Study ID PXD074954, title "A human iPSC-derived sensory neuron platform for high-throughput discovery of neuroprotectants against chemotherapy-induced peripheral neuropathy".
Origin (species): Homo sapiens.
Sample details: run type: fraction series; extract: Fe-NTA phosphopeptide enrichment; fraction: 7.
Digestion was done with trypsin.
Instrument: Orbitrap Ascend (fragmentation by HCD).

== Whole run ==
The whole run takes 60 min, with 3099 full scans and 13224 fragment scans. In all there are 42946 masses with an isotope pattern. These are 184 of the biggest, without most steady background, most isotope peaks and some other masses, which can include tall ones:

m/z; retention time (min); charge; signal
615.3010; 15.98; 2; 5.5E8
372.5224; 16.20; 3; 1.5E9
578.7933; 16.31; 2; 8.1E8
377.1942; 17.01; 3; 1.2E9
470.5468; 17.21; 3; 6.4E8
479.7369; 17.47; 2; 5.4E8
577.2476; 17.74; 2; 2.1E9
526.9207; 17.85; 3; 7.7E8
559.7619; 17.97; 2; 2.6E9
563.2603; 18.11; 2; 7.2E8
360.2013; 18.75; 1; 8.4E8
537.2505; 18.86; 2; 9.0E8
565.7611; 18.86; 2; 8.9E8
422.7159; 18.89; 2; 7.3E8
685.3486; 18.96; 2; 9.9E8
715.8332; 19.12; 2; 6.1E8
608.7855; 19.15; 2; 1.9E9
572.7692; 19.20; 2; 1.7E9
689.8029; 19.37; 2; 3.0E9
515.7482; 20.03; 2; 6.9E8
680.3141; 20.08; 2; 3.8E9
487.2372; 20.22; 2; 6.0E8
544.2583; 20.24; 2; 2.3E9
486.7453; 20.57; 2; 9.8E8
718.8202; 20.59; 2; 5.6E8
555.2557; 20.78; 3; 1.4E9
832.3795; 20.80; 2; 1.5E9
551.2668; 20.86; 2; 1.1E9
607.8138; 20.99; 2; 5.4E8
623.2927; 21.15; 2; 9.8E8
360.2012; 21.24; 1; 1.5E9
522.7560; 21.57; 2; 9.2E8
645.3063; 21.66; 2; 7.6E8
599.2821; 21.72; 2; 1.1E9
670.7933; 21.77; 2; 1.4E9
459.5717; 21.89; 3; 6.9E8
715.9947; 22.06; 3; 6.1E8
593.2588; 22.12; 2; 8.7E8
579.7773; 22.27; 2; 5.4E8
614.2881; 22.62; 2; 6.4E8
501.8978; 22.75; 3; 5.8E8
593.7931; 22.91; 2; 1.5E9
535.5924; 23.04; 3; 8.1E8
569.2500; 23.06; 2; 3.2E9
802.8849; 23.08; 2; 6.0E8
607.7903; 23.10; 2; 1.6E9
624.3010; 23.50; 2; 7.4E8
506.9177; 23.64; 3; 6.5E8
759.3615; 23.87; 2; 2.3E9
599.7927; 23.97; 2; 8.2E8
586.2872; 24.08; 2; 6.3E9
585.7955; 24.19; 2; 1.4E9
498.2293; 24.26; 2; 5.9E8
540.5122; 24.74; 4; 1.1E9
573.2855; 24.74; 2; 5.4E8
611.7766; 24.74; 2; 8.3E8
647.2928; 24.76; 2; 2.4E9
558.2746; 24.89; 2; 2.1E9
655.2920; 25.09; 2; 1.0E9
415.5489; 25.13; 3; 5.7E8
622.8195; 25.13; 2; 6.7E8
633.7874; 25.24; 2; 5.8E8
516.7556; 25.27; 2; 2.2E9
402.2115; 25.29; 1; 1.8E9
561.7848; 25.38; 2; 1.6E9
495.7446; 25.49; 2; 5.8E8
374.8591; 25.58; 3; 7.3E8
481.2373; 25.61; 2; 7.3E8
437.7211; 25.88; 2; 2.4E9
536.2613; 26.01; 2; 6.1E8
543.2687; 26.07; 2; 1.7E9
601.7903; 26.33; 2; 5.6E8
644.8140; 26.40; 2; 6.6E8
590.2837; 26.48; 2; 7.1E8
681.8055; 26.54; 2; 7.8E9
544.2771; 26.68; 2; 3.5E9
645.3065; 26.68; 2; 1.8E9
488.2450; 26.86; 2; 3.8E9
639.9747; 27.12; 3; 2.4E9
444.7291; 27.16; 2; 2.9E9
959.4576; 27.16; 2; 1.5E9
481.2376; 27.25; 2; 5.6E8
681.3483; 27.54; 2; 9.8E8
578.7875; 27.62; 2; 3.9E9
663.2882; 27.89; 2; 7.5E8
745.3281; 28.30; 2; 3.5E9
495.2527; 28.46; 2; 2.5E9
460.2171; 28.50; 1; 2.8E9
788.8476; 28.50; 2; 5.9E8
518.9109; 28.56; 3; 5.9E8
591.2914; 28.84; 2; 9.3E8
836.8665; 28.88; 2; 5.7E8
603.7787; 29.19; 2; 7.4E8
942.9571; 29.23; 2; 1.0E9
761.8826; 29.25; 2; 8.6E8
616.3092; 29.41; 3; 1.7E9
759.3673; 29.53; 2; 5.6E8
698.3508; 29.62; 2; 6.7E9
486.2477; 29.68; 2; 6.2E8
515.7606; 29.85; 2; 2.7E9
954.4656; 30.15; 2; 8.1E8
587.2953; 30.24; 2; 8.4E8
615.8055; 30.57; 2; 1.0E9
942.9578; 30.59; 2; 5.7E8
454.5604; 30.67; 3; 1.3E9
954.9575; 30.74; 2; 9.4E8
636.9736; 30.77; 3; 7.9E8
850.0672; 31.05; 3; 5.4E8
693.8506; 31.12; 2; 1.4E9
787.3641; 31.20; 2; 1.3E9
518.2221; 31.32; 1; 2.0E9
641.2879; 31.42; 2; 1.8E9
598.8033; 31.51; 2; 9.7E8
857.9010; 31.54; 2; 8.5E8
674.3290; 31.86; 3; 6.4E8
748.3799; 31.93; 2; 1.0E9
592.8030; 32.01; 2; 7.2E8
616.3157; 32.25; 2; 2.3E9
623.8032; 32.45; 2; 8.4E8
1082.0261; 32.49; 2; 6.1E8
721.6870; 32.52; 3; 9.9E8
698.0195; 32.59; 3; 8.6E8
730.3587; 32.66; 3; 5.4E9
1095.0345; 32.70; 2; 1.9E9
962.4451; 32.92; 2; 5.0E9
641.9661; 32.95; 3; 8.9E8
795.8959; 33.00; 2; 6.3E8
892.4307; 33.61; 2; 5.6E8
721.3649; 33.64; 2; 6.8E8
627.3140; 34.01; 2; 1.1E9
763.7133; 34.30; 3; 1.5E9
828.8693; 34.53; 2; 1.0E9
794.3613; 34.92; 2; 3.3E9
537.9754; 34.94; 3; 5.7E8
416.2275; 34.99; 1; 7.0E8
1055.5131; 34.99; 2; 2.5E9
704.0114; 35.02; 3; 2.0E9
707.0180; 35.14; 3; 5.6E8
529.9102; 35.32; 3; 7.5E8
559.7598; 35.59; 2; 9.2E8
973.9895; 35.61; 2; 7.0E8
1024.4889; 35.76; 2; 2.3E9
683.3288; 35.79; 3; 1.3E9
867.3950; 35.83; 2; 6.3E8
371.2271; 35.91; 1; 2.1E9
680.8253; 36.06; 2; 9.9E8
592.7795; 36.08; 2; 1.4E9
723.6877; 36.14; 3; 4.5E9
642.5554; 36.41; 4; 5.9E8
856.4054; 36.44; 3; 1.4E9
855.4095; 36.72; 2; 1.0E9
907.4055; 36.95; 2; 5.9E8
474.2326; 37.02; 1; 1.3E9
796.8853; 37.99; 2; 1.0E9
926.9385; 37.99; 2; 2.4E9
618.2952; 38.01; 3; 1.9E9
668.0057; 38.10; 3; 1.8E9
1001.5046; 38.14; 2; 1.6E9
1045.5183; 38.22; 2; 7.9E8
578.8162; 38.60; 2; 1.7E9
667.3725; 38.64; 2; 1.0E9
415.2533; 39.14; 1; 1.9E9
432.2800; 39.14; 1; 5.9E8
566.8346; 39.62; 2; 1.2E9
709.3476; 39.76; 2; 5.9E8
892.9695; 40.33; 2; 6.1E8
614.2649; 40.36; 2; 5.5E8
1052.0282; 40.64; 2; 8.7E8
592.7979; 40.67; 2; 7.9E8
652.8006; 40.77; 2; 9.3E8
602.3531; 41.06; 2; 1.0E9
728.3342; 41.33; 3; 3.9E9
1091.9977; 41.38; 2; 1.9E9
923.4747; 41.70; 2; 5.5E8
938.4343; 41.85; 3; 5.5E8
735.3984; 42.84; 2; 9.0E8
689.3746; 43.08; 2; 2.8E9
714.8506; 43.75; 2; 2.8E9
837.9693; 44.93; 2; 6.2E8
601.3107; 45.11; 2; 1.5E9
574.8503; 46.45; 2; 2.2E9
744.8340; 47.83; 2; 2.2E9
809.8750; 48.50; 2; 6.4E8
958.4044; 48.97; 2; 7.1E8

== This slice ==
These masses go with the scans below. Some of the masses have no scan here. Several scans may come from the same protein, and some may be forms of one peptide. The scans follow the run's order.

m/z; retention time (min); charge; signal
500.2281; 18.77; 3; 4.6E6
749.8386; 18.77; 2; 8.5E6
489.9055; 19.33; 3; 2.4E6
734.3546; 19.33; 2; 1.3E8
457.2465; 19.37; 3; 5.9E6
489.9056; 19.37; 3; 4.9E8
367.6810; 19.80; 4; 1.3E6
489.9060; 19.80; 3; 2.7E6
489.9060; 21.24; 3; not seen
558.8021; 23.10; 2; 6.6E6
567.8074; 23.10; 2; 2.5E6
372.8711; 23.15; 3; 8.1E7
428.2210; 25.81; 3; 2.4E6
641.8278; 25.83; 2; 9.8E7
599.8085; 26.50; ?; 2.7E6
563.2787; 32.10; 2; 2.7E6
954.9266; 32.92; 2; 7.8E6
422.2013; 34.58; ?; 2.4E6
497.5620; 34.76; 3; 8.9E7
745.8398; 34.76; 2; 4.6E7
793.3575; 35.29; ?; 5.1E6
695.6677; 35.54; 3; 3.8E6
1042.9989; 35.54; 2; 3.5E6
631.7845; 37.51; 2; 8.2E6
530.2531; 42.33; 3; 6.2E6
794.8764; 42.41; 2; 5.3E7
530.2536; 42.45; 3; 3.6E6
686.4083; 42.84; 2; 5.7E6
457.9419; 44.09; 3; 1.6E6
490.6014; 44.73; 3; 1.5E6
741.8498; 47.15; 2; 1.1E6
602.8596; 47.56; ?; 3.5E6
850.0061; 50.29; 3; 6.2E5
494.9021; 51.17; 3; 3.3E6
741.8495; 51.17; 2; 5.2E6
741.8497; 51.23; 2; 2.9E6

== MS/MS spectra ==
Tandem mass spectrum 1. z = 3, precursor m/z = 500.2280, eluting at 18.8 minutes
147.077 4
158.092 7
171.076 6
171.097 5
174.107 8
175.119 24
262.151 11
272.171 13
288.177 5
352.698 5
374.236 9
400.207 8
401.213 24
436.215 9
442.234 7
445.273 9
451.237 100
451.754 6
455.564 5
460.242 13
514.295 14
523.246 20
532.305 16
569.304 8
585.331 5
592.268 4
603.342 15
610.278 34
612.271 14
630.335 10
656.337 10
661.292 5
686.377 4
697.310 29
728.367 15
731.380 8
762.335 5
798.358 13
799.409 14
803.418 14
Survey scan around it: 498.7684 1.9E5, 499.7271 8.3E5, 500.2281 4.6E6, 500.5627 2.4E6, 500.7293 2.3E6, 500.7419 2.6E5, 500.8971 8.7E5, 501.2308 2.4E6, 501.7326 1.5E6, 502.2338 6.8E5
Suggested sequence: (+304.21)-S(+79.97)ASATSSSSSSR
Assignment confidence: fairly high, 95%
Competing matches: none close
From: Cyclin-dependent kinase 13 (CDK13, Q14004)
Fragment assignments:
175.119 y1
262.151 y2
436.215 y4
523.246 y5
610.278 y6
697.310 y7
798.358 y8
158.092 y1-NH3
592.268 y6-H2O
445.273 b2-H3PO4
532.305 b3-H3PO4
612.271 b3-H2O
603.342 b4-H3PO4

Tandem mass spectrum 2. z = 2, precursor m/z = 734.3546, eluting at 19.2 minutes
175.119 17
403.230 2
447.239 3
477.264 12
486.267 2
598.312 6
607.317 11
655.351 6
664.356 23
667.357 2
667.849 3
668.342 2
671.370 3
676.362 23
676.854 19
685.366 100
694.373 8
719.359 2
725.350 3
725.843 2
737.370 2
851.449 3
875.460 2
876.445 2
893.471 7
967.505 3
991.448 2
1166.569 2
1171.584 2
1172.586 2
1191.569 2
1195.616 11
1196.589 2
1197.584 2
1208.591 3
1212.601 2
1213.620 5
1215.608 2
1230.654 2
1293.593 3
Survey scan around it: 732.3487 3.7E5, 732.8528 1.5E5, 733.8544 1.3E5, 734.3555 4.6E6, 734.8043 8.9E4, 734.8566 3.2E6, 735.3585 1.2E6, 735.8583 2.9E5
Suggested sequence: (+304.21)-GDHNRT(+79.97)LDR
Assignment confidence: high, 99%
Competing matches: none close
From: Catenin delta-1 (CTNND1, O60716)
Fragment assignments:
175.119 y1
403.230 y3
991.448 y7
477.264 b2
1293.593 b8
486.267 y4-H3PO4
893.471 y7-H3PO4
447.239 y7-H3PO4++
967.505 b6-H3PO4
1195.616 b8-H3PO4
598.312 b8-H3PO4++
685.366 parent-H3PO4++
725.350 parent-H2O++
725.843 parent-NH3++

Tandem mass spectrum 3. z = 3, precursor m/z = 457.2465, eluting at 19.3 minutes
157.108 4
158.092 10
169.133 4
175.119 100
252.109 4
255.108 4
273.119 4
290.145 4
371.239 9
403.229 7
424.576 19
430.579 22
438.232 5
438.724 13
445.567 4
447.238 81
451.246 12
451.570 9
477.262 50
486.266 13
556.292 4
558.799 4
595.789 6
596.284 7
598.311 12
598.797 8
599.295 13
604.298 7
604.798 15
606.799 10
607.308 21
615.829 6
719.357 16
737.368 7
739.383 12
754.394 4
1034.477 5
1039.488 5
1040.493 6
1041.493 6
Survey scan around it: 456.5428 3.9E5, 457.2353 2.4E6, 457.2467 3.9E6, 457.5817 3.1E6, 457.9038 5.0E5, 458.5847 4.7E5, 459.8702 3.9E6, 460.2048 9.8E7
Against scan 2, this peptide measures about 97.98 Da lighter. Shared peaks include that scan's b2, y1 and y3.
Suggested sequence: (+304.21)-GDHNRT(-18.01)LDR
Assignment confidence: fairly high, 90%
Competing matches: none close
From: Catenin delta-1 (CTNND1, O60716)
Fragment assignments:
175.119 y1
290.145 y2
403.229 y3
486.266 y4
447.238 y7++
477.262 b2
598.311 b8++
157.108 y1-H2O
158.092 y1-NH3
273.119 y2-NH3
739.383 y6-NH3
438.232 y7-H2O++
438.724 y7-NH3++
451.246 parent-H2O+++
451.570 parent-NH3+++
252.109 internal HN

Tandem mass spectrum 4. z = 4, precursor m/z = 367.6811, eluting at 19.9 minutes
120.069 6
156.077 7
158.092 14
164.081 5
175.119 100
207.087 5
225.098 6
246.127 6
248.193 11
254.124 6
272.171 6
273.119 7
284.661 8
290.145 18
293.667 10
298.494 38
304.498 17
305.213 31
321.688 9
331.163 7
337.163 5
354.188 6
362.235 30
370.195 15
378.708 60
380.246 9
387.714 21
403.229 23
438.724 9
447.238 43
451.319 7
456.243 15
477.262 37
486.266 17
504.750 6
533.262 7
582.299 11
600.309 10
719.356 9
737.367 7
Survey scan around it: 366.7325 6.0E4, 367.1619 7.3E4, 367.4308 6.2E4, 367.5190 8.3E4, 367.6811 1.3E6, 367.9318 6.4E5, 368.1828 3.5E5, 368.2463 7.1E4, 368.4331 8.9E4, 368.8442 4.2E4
The same neutral mass as scan 2, at another charge. Shared peaks include that scan's b2, y1 and y3.
Suggested sequence: (+304.21)-GDHNRT(+79.97)LDR
Assignment confidence: high, 99%
Competing matches: none close
From: Catenin delta-1 (CTNND1, O60716)
Fragment assignments:
175.119 y1
290.145 y2
403.229 y3
362.235 b1
477.262 b2
158.092 y1-NH3
273.119 y2-NH3
486.266 y4-H3PO4
321.688 y5-H3PO4++
378.708 y6-H3PO4++
447.238 y7-H3PO4++
504.750 y8-H3PO4++
305.213 whole tag

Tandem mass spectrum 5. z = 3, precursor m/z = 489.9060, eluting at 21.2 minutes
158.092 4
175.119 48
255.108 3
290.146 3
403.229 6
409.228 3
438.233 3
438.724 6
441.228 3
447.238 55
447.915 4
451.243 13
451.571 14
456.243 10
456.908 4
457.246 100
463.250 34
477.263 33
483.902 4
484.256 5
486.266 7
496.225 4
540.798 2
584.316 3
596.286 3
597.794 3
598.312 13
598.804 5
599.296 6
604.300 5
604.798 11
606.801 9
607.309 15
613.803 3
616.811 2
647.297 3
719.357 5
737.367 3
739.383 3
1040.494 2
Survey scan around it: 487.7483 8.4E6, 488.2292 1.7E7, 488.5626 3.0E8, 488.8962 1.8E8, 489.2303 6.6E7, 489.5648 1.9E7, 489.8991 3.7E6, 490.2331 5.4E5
Same neutral mass as scan 4, at another charge. Recurring here: scan 4's b2, y1, y2 and y3.
Suggested sequence: (+304.21)-GDHNRT(+79.97)LDR
Assignment confidence: high, 99%
Competing matches: none close
From: Catenin delta-1 (CTNND1, O60716)
Fragment assignments:
175.119 y1
290.146 y2
403.229 y3
496.225 y7++
477.263 b2
647.297 b8++
158.092 y1-NH3
486.266 y4-H3PO4
447.238 y7-H3PO4++
484.256 b6-H3PO4++
540.798 b7-H3PO4++
598.312 b8-H3PO4++
457.246 parent-H3PO4+++
483.902 parent-H2O+++

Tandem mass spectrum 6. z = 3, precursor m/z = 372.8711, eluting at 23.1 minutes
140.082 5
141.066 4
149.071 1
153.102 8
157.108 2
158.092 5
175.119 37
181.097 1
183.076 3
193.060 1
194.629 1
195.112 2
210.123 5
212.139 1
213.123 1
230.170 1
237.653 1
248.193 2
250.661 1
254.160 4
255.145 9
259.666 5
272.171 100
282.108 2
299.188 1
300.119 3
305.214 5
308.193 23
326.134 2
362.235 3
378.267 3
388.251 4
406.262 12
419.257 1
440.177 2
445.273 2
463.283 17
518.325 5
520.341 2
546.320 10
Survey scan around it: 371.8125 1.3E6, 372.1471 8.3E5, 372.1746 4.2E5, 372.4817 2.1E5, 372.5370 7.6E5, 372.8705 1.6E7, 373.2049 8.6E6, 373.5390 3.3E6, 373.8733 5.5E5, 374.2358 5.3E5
Suggested sequence: (+304.21)-TGT(-18.01)PSDPR
Assignment confidence: low, 45%
Competing matches: (+304.21)-TGTPS(-18.01)DPR, low, 40%
From: Catenin delta-1 (CTNND1, O60716)
Fragment assignments under the best match:
175.119 y1
272.171 y2
406.262 b1
463.283 b2
546.320 b3
157.108 y1-H2O
158.092 y1-NH3
254.160 y2-H2O
255.145 y2-NH3
445.273 b2-H2O
378.267 a1
518.325 a3
141.066 internal GT(-18.01)
153.102 internal T(-18.01)P-CO
181.097 internal T(-18.01)P
282.108 internal PSD-H2O
300.119 internal PSD
305.214 whole tag

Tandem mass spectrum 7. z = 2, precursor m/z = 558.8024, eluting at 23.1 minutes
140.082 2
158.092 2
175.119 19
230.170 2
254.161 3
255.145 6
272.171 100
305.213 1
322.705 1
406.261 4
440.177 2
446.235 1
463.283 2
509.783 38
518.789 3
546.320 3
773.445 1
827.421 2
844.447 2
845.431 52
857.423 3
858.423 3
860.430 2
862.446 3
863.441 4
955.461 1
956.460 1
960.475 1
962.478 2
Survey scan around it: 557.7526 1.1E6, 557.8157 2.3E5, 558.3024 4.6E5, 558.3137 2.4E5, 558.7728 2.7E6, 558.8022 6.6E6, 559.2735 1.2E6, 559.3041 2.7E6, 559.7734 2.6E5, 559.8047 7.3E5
Suggested sequence: (+304.21)-TGT(-18.01)PSDPR
Assignment confidence: low, 50%
Competing matches: (+304.21)-TGTPS(-18.01)DPR, very low, 35%
From: Catenin delta-1 (CTNND1, O60716)
Fragment assignments under the best match:
175.119 y1
272.171 y2
406.261 b1
463.283 b2
546.320 b3
845.431 b6
158.092 y1-NH3
254.161 y2-H2O
255.145 y2-NH3
827.421 b6-H2O
305.213 whole tag

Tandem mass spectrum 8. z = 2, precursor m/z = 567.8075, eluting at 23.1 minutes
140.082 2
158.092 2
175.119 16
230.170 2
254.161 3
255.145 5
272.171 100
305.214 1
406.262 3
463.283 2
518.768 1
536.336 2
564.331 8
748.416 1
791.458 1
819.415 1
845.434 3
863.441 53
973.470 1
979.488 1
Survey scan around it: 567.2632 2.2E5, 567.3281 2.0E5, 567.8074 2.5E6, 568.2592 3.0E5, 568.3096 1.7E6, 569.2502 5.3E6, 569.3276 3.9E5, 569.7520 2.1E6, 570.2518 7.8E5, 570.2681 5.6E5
Suggested sequence: (+304.21)-TGTPSDPR
Assignment confidence: fairly high, 95%
Competing matches: none close
From: Catenin delta-1 (CTNND1, O60716)
Fragment assignments:
175.119 y1
272.171 y2
406.262 b1
463.283 b2
564.331 b3
748.416 b5
863.441 b6
158.092 y1-NH3
254.161 y2-H2O
255.145 y2-NH3
845.434 b6-H2O
536.336 a3
305.214 whole tag

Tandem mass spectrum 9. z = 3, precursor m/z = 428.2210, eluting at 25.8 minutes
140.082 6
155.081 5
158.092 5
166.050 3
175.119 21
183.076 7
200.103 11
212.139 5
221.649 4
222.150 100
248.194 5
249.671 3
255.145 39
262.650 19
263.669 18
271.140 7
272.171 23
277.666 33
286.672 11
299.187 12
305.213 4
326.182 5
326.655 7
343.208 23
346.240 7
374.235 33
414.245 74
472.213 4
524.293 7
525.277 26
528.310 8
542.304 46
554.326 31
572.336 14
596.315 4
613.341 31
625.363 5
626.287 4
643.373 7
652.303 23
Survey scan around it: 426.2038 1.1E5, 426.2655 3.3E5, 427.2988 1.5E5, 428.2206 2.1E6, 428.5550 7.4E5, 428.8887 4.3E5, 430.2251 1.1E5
Suggested sequence: (+304.21)-S(+79.97)PTAQAAPR
Assignment confidence: high, 99%
Competing matches: none close
From: Isoform 2 of KH domain-containing RNA-binding protein QKI (QKI, Q96PU8-3) (or a close relative)
Fragment assignments:
175.119 y1
272.171 y2
343.208 y3
414.245 y4
542.304 y5
613.341 y6
472.213 b1
158.092 y1-NH3
255.145 y2-NH3
326.182 y3-NH3
525.277 y5-NH3
596.315 y6-NH3
572.336 b3-H3PO4
652.303 b3-H2O
643.373 b4-H3PO4
200.103 internal AQ
271.140 internal AQA
305.213 whole tag

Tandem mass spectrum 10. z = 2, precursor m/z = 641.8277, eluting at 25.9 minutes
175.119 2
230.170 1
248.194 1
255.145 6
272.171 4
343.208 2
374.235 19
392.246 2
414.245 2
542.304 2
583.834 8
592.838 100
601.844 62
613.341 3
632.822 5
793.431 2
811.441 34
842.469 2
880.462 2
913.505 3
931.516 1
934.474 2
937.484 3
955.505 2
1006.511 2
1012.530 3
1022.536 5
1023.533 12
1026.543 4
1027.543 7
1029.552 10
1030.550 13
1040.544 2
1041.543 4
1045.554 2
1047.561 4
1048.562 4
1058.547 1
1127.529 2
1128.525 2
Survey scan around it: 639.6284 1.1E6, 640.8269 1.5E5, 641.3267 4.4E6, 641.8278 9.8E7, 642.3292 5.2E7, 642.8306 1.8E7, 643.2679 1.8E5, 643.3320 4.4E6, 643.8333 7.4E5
The same neutral mass as scan 9, at another charge and at about the same time. The peaks in common include that scan's y1, y2, y3, y4, y5 and y6.
Suggested sequence: (+304.21)-S(+79.97)PTAQAAPR
Assignment confidence: high, 98%
Competing matches: none close
From: Isoform 2 of KH domain-containing RNA-binding protein QKI (QKI, Q96PU8-3) (or a close relative)
Fragment assignments:
175.119 y1
272.171 y2
343.208 y3
414.245 y4
542.304 y5
613.341 y6
811.441 y8
255.145 y2-NH3
793.431 y8-H2O
842.469 b6-H3PO4
913.505 b7-H3PO4
592.838 parent-H3PO4++
632.822 parent-H2O++

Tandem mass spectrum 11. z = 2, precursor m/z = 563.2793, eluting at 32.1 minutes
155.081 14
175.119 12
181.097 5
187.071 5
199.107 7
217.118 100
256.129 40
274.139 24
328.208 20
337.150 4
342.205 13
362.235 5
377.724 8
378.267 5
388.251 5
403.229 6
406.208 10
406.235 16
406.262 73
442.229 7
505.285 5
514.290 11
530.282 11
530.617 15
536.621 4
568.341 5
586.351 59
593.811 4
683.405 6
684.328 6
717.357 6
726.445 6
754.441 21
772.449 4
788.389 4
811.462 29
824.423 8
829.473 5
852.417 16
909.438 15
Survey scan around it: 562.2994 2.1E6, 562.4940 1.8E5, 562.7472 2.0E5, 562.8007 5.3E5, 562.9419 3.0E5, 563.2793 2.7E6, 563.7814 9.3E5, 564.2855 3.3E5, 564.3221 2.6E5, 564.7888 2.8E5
Suggested sequence: (+304.21)-TPT(+79.97)PAGPT
Assignment confidence: high, 98%
Competing matches: none close
From: Isoform 2 of KH domain-containing RNA-binding protein QKI (QKI, Q96PU8-3) (or a close relative)
Fragment assignments:
217.118 y2
274.139 y3
442.229 y5
406.262 b1
684.328 b3
852.417 b5
909.438 b6
199.107 y2-H2O
256.129 y3-H2O
586.351 b3-H3PO4
683.405 b4-H3PO4
754.441 b5-H3PO4
811.462 b6-H3PO4
378.267 a1
824.423 a5
514.290 parent-H3PO4++
155.081 internal GP

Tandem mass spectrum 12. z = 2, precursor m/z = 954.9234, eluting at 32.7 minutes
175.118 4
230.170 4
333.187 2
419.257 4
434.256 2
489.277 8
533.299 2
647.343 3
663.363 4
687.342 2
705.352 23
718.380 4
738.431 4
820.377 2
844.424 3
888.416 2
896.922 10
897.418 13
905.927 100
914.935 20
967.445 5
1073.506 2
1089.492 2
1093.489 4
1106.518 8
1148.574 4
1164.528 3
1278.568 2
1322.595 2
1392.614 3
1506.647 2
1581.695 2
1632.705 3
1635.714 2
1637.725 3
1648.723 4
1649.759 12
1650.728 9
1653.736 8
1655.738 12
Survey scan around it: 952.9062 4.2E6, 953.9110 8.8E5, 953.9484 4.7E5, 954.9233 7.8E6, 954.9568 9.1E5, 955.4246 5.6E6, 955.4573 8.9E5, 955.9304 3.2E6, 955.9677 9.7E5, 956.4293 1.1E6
Suggested sequence: (+304.21)-NNNAGS(+79.97)FDSEGVASR
Assignment confidence: high, 99%
Competing matches: none close
From: Protein cordon-bleu (COBL, O75128)
Fragment assignments:
175.118 y1
333.187 y3
489.277 y5
705.352 y7
820.377 y8
967.445 y9
419.257 b1
533.299 b2
647.343 b3
718.380 b4
687.342 y7-H2O
1093.489 y11-H3PO4
1164.528 y12-H3PO4
1278.568 y13-H3PO4
1392.614 y14-H3PO4
844.424 b6-H3PO4
1106.518 b8-H3PO4
1322.595 b10-H3PO4
905.927 parent-H3PO4++

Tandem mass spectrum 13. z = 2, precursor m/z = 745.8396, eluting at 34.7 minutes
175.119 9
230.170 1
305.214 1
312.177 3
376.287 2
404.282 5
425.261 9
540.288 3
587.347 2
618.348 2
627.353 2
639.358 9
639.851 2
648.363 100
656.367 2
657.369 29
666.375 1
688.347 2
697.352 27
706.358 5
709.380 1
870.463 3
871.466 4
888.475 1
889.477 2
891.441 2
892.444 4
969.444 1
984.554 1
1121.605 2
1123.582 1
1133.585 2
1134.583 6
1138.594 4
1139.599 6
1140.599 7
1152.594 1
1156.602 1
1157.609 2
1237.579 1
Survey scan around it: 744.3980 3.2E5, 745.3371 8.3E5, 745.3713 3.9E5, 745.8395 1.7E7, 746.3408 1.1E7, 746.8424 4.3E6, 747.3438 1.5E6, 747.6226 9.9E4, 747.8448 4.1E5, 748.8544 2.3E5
Suggested sequence: (+304.21)-VGGS(+79.97)S(+79.97)VDLHR
Assignment confidence: high, 99%
Competing matches: none close
From: Catenin delta-1 (CTNND1, O60716)
Fragment assignments:
175.119 y1
312.177 y2
425.261 y3
540.288 y4
639.358 y5
404.282 b1
587.347 b4-H3PO4
376.287 a1
305.214 whole tag

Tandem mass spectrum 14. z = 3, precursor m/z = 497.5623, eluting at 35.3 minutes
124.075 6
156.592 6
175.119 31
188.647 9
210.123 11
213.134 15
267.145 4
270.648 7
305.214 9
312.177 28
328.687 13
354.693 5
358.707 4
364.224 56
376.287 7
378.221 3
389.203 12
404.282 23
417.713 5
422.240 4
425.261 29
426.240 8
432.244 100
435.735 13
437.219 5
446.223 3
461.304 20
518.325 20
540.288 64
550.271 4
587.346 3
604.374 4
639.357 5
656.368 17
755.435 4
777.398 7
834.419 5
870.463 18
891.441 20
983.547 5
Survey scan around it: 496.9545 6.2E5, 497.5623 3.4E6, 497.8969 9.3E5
The same neutral mass as scan 13, in a different charge state. The peaks in common include that scan's b1, y1, y2, y3, y4 and y5.
Suggested sequence: (+304.21)-VGGS(+79.97)S(+79.97)VDLHR
Assignment confidence: high, 99%
Competing matches: none close
From: Catenin delta-1 (CTNND1, O60716)
Fragment assignments:
175.119 y1
312.177 y2
156.592 y2++
425.261 y3
213.134 y3++
540.288 y4
270.648 y4++
639.357 y5
404.282 b1
461.304 b2
518.325 b3
354.693 y6-H3PO4++
587.346 b4-H3PO4
376.287 a1
305.214 whole tag

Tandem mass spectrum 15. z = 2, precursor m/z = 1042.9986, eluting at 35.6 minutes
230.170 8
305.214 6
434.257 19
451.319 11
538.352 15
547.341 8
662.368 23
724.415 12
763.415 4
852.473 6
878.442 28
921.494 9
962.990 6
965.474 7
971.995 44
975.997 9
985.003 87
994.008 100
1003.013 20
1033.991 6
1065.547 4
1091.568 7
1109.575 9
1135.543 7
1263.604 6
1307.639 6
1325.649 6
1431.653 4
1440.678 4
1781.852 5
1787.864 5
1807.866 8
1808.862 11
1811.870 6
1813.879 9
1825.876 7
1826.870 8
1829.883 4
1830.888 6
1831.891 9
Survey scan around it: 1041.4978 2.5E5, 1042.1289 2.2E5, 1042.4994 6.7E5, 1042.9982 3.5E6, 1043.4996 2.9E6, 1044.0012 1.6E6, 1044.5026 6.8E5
Suggested sequence: (+304.21)-EIDTDSTS(+79.97)QGESK(+304.21)
Assignment confidence: fairly high, 95%
Competing matches: none close
From: E3 SUMO-protein ligase RanBP2 (RANBP2, P49792)
Fragment assignments:
451.319 y1
538.352 y2
724.415 y4
852.473 y5
434.257 b1
547.341 b2
662.368 b3
763.415 b4
878.442 b5
965.474 b6
921.494 y6-H3PO4
1109.575 y8-H3PO4
1325.649 y10-H3PO4
1440.678 y11-H3PO4
1135.543 b8-H3PO4
1263.604 b9-H3PO4
994.008 parent-H3PO4++
1033.991 parent-H2O++
305.214 whole tag

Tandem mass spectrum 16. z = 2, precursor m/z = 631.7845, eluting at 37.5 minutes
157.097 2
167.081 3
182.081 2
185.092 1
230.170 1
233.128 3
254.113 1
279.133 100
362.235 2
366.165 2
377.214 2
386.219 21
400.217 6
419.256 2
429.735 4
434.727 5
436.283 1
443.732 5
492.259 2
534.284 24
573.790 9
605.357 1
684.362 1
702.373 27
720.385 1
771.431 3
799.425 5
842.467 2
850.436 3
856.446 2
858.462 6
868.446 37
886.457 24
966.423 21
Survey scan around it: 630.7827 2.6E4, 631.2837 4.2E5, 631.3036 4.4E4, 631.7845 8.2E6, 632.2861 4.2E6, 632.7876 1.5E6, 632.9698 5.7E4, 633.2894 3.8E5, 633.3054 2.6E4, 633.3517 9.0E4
Suggested sequence: (+304.21)-GGDVS(+79.97)PSPY
Assignment confidence: high, 98%
Competing matches: none close
From: Cyclin-dependent kinase 13 (CDK13, Q14004)
Fragment assignments:
182.081 y1
279.133 y2
366.165 y3
362.235 b1
419.256 b2
534.284 b3
702.373 b5-H3PO4
799.425 b6-H3PO4
886.457 b7-H3PO4
966.423 b7-H2O
157.097 internal PS-CO
167.081 internal PS-H2O
185.092 internal PS

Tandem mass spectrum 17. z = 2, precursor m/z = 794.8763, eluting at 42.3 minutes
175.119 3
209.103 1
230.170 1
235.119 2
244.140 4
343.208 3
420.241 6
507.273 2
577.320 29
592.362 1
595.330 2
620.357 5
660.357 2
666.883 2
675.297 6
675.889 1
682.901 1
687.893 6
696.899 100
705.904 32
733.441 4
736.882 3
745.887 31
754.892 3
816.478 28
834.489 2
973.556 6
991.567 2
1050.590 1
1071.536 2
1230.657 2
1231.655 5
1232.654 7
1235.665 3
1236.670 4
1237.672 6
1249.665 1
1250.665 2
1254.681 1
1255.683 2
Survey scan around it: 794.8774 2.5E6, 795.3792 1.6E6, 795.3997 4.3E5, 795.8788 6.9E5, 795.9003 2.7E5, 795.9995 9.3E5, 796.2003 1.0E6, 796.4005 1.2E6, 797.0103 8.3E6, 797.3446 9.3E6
Suggested sequence: (+304.21)-DSLIT(+79.97)PHVS(+79.97)R
Assignment confidence: high, 99%
Competing matches: none close
From: E3 SUMO-protein ligase RanBP2 (RANBP2, P49792) (or a close relative)
Fragment assignments:
175.119 y1
675.297 y5
420.241 b1
507.273 b2
620.357 b3
733.441 b4
244.140 y2-H3PO4
343.208 y3-H3PO4
577.320 y5-H3PO4
1071.536 y9-H3PO4
816.478 b5-H3PO4
1050.590 b7-H3PO4
592.362 a3
745.887 parent-H3PO4++

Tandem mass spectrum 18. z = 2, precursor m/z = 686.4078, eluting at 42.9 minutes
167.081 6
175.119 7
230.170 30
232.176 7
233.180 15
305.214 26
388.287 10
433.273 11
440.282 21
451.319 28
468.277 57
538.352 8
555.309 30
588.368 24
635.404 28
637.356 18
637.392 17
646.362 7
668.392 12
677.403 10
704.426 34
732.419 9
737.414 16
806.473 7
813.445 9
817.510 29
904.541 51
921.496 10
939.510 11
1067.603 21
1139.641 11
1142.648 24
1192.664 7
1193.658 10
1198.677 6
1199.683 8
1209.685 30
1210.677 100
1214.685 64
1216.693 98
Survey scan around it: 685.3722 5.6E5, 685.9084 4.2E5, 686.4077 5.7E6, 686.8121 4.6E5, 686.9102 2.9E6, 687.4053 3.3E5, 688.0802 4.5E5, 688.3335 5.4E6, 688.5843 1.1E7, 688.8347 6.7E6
Suggested sequence: (+304.21)-YSLS(-18.01)PSK(+304.21)
Assignment confidence: fairly high, 90%
Competing matches: none close
From: E3 SUMO-protein ligase RanBP2 (RANBP2, P49792) (or a close relative)
Fragment assignments:
451.319 y1
538.352 y2
635.404 y3
704.426 y4
817.510 y5
904.541 y6
468.277 b1
555.309 b2
668.392 b3
737.414 b4
921.496 b6
440.282 a1
677.403 parent-H2O++
305.214 whole tag

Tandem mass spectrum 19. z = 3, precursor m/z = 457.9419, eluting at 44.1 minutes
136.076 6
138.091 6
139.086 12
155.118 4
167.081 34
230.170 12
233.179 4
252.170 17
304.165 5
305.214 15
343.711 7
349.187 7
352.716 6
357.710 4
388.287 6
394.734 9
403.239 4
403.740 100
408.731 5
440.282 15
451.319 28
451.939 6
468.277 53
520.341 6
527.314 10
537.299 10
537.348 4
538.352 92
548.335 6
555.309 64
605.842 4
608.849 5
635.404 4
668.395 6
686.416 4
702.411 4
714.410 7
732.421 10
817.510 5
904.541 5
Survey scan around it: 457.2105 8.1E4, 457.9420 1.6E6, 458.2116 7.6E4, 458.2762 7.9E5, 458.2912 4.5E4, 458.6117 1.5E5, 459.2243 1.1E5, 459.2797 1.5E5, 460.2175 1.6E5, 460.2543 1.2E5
The same neutral mass as scan 18, in a different charge state. Recurring here: scan 18's b1, b2, b3, y1, y2, y3, y5 and y6.
Suggested sequence: (+304.21)-YSLS(-18.01)PSK(+304.21)
Assignment confidence: fairly high, 90%
Competing matches: none close
From: E3 SUMO-protein ligase RanBP2 (RANBP2, P49792) (or a close relative)
Fragment assignments:
451.319 y1
538.352 y2
635.404 y3
352.716 y4++
817.510 y5
904.541 y6
468.277 b1
555.309 b2
668.395 b3
520.341 y2-H2O
686.416 y4-H2O
343.711 y4-H2O++
537.299 b2-H2O
440.282 a1
527.314 a2
451.939 parent-H2O+++
139.086 internal S(-18.01)P-CO
167.081 internal S(-18.01)P
136.076 imm(Y)
305.214 whole tag

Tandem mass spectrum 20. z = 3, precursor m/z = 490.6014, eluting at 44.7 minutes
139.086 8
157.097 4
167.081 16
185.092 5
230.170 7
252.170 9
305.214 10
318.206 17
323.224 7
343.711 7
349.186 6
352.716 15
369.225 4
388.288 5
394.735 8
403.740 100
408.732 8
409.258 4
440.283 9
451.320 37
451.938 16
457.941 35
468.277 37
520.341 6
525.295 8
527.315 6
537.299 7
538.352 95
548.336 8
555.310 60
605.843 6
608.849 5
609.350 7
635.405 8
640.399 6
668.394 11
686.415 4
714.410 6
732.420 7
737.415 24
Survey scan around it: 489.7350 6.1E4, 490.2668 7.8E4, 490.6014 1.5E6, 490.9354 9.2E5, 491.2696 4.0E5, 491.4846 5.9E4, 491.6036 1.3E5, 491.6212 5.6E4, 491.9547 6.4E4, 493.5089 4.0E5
Relative to scan 19, this peptide measures about 97.98 Da heavier. Shared peaks include scan 19's b1, b2, b3, y1, y2 and y3.
Suggested sequence: (+304.21)-YSLS(+79.97)PSK(+304.21)
Assignment confidence: high, 99%
Competing matches: none close
From: E3 SUMO-protein ligase RanBP2 (RANBP2, P49792) (or a close relative)
Fragment assignments:
451.320 y1
538.352 y2
635.405 y3
318.206 y3++
468.277 b1
555.310 b2
668.394 b3
520.341 y2-H2O
352.716 y4-H3PO4++
409.258 y5-H3PO4++
537.299 b2-H2O
737.415 b4-H3PO4
440.283 a1
527.315 a2
640.399 a3
457.941 parent-H3PO4+++
157.097 internal PS-CO
167.081 internal PS-H2O
185.092 internal PS
305.214 whole tag

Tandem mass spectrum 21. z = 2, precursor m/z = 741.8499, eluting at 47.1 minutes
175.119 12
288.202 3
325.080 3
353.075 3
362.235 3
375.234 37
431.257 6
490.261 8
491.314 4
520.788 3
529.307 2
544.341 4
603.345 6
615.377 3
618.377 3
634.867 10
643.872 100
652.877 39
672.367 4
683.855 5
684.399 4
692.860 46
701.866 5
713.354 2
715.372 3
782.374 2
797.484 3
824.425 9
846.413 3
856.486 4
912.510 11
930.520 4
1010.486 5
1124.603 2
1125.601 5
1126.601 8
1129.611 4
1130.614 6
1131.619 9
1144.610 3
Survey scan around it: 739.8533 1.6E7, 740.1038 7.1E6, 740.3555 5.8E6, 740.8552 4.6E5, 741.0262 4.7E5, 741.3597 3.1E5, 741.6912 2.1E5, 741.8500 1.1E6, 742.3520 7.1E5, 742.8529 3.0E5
Suggested sequence: (+304.21)-GS(+79.97)LAS(+79.97)LDSLR
Assignment confidence: high, 99%
Competing matches: none close
From: Catenin delta-1 (CTNND1, O60716)
Fragment assignments:
175.119 y1
288.202 y2
375.234 y3
490.261 y4
603.345 y5
362.235 b1
713.354 b4
672.367 y6-H3PO4
856.486 y8-H3PO4
431.257 b2-H3PO4
544.341 b3-H3PO4
615.377 b4-H3PO4
782.374 b5-H3PO4
1010.486 b7-H3PO4
692.860 parent-H3PO4++

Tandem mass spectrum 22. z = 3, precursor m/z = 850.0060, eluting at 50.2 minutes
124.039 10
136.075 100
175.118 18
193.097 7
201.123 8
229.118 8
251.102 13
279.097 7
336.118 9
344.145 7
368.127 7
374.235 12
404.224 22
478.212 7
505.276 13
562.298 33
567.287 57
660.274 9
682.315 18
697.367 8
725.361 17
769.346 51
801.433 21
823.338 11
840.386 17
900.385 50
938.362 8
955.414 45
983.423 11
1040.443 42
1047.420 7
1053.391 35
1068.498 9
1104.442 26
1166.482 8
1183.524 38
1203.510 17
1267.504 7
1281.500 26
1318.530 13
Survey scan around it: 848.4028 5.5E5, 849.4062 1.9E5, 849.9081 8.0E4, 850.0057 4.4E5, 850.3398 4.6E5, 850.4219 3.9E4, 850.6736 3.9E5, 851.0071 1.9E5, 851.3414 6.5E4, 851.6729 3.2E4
Suggested sequence: (+304.21)-S(+79.97)MGYDDLDYGM(+15.99)MSDYGTAR
Assignment confidence: high, 98%
Competing matches: none close
From: Catenin delta-1 (CTNND1, O60716)
Fragment assignments:
175.118 y1
404.224 y4
567.287 y5
682.315 y6
769.346 y7
900.385 y8
1047.420 y9
1104.442 y10
1267.504 y11
660.274 b3
823.338 b4
938.362 b5
1053.391 b6
1166.482 b7
1281.500 b8
983.423 y9-CH4SO
1040.443 y10-CH4SO
1203.510 y11-CH4SO
1318.530 y12-CH4SO
505.276 b2-H3PO4
562.298 b3-H3PO4
725.361 b4-H3PO4
840.386 b5-H3PO4
955.414 b6-H3PO4
1068.498 b7-H3PO4
1183.524 b8-H3PO4
201.123 internal DL-CO
229.118 internal DL
251.102 internal YD-CO
279.097 internal YD
336.118 internal GYD
344.145 internal DDL
368.127 internal YGM(+15.99)
136.075 imm(Y)

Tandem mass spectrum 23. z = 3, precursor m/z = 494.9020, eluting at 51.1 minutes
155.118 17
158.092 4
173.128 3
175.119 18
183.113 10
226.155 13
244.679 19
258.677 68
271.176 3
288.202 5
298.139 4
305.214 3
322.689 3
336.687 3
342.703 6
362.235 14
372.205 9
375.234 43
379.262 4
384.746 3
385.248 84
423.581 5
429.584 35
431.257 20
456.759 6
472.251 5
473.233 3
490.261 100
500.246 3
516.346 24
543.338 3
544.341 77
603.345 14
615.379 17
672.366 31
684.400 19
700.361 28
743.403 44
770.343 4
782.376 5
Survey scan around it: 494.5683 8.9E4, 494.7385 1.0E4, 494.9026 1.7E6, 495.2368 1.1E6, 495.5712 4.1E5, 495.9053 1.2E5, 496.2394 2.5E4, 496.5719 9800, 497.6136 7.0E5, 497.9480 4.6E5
Same neutral mass as scan 21, in a different charge state, but 4 min later. Recurring here: scan 21's b1, y1, y2, y3, y4 and y5.
Suggested sequence: (+304.21)-GS(+79.97)LAS(+79.97)LDSLR
Assignment confidence: high, 99%
Competing matches: none close
From: Catenin delta-1 (CTNND1, O60716)
Fragment assignments:
175.119 y1
288.202 y2
375.234 y3
490.261 y4
603.345 y5
770.343 y6
362.235 b1
158.092 y1-NH3
271.176 y2-NH3
472.251 y4-H2O
473.233 y4-NH3
672.366 y6-H3PO4
336.687 y6-H3PO4++
743.403 y7-H3PO4
372.205 y7-H3PO4++
431.257 b2-H3PO4
544.341 b3-H3PO4
615.379 b4-H3PO4
782.376 b5-H3PO4
305.214 whole tag

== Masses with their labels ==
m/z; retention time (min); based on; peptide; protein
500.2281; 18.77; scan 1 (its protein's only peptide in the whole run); (+304.21)-S(+79.97)ASATSSSSSSR; CDK13 (rests on one peptide)
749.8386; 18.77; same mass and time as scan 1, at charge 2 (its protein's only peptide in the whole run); (+304.21)-S(+79.97)ASATSSSSSSR; CDK13 (rests on one peptide)
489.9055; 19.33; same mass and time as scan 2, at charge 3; (+304.21)-GDHNRT(+79.97)LDR; CTNND1
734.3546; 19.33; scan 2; (+304.21)-GDHNRT(+79.97)LDR; CTNND1
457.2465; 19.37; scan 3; (+304.21)-GDHNRT(-18.01)LDR; CTNND1
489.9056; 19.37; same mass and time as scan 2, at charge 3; (+304.21)-GDHNRT(+79.97)LDR; CTNND1
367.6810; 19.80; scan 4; (+304.21)-GDHNRT(+79.97)LDR; CTNND1
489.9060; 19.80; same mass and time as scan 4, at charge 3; (+304.21)-GDHNRT(+79.97)LDR; CTNND1
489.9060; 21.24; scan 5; (+304.21)-GDHNRT(+79.97)LDR; CTNND1
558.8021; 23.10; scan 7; (+304.21)-TGT(-18.01)PSDPR (site uncertain); CTNND1
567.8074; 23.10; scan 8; (+304.21)-TGTPSDPR; CTNND1
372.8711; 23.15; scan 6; (+304.21)-TGT(-18.01)PSDPR (site uncertain); CTNND1
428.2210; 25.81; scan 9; (+304.21)-S(+79.97)PTAQAAPR; QKI (or a close relative)
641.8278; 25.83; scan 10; (+304.21)-S(+79.97)PTAQAAPR; QKI (or a close relative)
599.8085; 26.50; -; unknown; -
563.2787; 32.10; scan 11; (+304.21)-TPT(+79.97)PAGPT; QKI (or a close relative)
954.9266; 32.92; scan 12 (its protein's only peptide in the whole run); (+304.21)-NNNAGS(+79.97)FDSEGVASR; COBL (rests on one peptide)
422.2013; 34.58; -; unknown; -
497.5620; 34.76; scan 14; (+304.21)-VGGS(+79.97)S(+79.97)VDLHR; CTNND1
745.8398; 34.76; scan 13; (+304.21)-VGGS(+79.97)S(+79.97)VDLHR; CTNND1
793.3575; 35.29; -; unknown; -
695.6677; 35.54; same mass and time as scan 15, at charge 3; (+304.21)-EIDTDSTS(+79.97)QGESK(+304.21); RANBP2
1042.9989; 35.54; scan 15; (+304.21)-EIDTDSTS(+79.97)QGESK(+304.21); RANBP2
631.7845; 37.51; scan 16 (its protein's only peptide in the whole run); (+304.21)-GGDVS(+79.97)PSPY; CDK13 (rests on one peptide)
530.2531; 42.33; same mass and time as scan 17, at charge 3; (+304.21)-DSLIT(+79.97)PHVS(+79.97)R; RANBP2 (or a close relative)
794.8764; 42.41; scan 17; (+304.21)-DSLIT(+79.97)PHVS(+79.97)R; RANBP2 (or a close relative)
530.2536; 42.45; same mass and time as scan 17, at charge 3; (+304.21)-DSLIT(+79.97)PHVS(+79.97)R; RANBP2 (or a close relative)
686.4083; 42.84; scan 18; (+304.21)-YSLS(-18.01)PSK(+304.21); RANBP2 (or a close relative)
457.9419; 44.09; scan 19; (+304.21)-YSLS(-18.01)PSK(+304.21); RANBP2 (or a close relative)
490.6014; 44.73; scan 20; (+304.21)-YSLS(+79.97)PSK(+304.21); RANBP2 (or a close relative)
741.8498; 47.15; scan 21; (+304.21)-GS(+79.97)LAS(+79.97)LDSLR; CTNND1
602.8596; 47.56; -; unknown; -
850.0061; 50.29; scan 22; (+304.21)-S(+79.97)MGYDDLDYGM(+15.99)MSDYGTAR; CTNND1
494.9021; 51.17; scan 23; (+304.21)-GS(+79.97)LAS(+79.97)LDSLR; CTNND1
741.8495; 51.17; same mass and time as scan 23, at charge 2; (+304.21)-GS(+79.97)LAS(+79.97)LDSLR; CTNND1
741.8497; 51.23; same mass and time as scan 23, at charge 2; (+304.21)-GS(+79.97)LAS(+79.97)LDSLR; CTNND1

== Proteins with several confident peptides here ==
- Scans 1 and 16: 2 peptides of Cyclin-dependent kinase 13 (CDK13, Q14004). These scans cover residues 260-271 and 379-387 of its 1512 residues.
- Scans 2, 3, 4, 5, 6, 7, 8, 13, 14, 21, 22 and 23: 5 peptides of Catenin delta-1 (CTNND1, O60716). These scans cover residues 265-274, 288-306, 308-315, 345-354 and 911-919 of its 968 residues.
- Scans 9, 10 and 11: 2 peptides of Isoform 2 of KH domain-containing RNA-binding protein QKI (QKI, Q96PU8-3). These scans cover residues 211-219 and 235-242 of its 333 residues. Each could also come from a close relative.
- Scans 15, 17, 18, 19 and 20: 3 peptides of E3 SUMO-protein ligase RanBP2 (RANBP2, P49792). These scans cover residues 785-791, 2446-2455 and 2824-2836 of its 3224 residues. 2 of the peptides could also come from a close relative.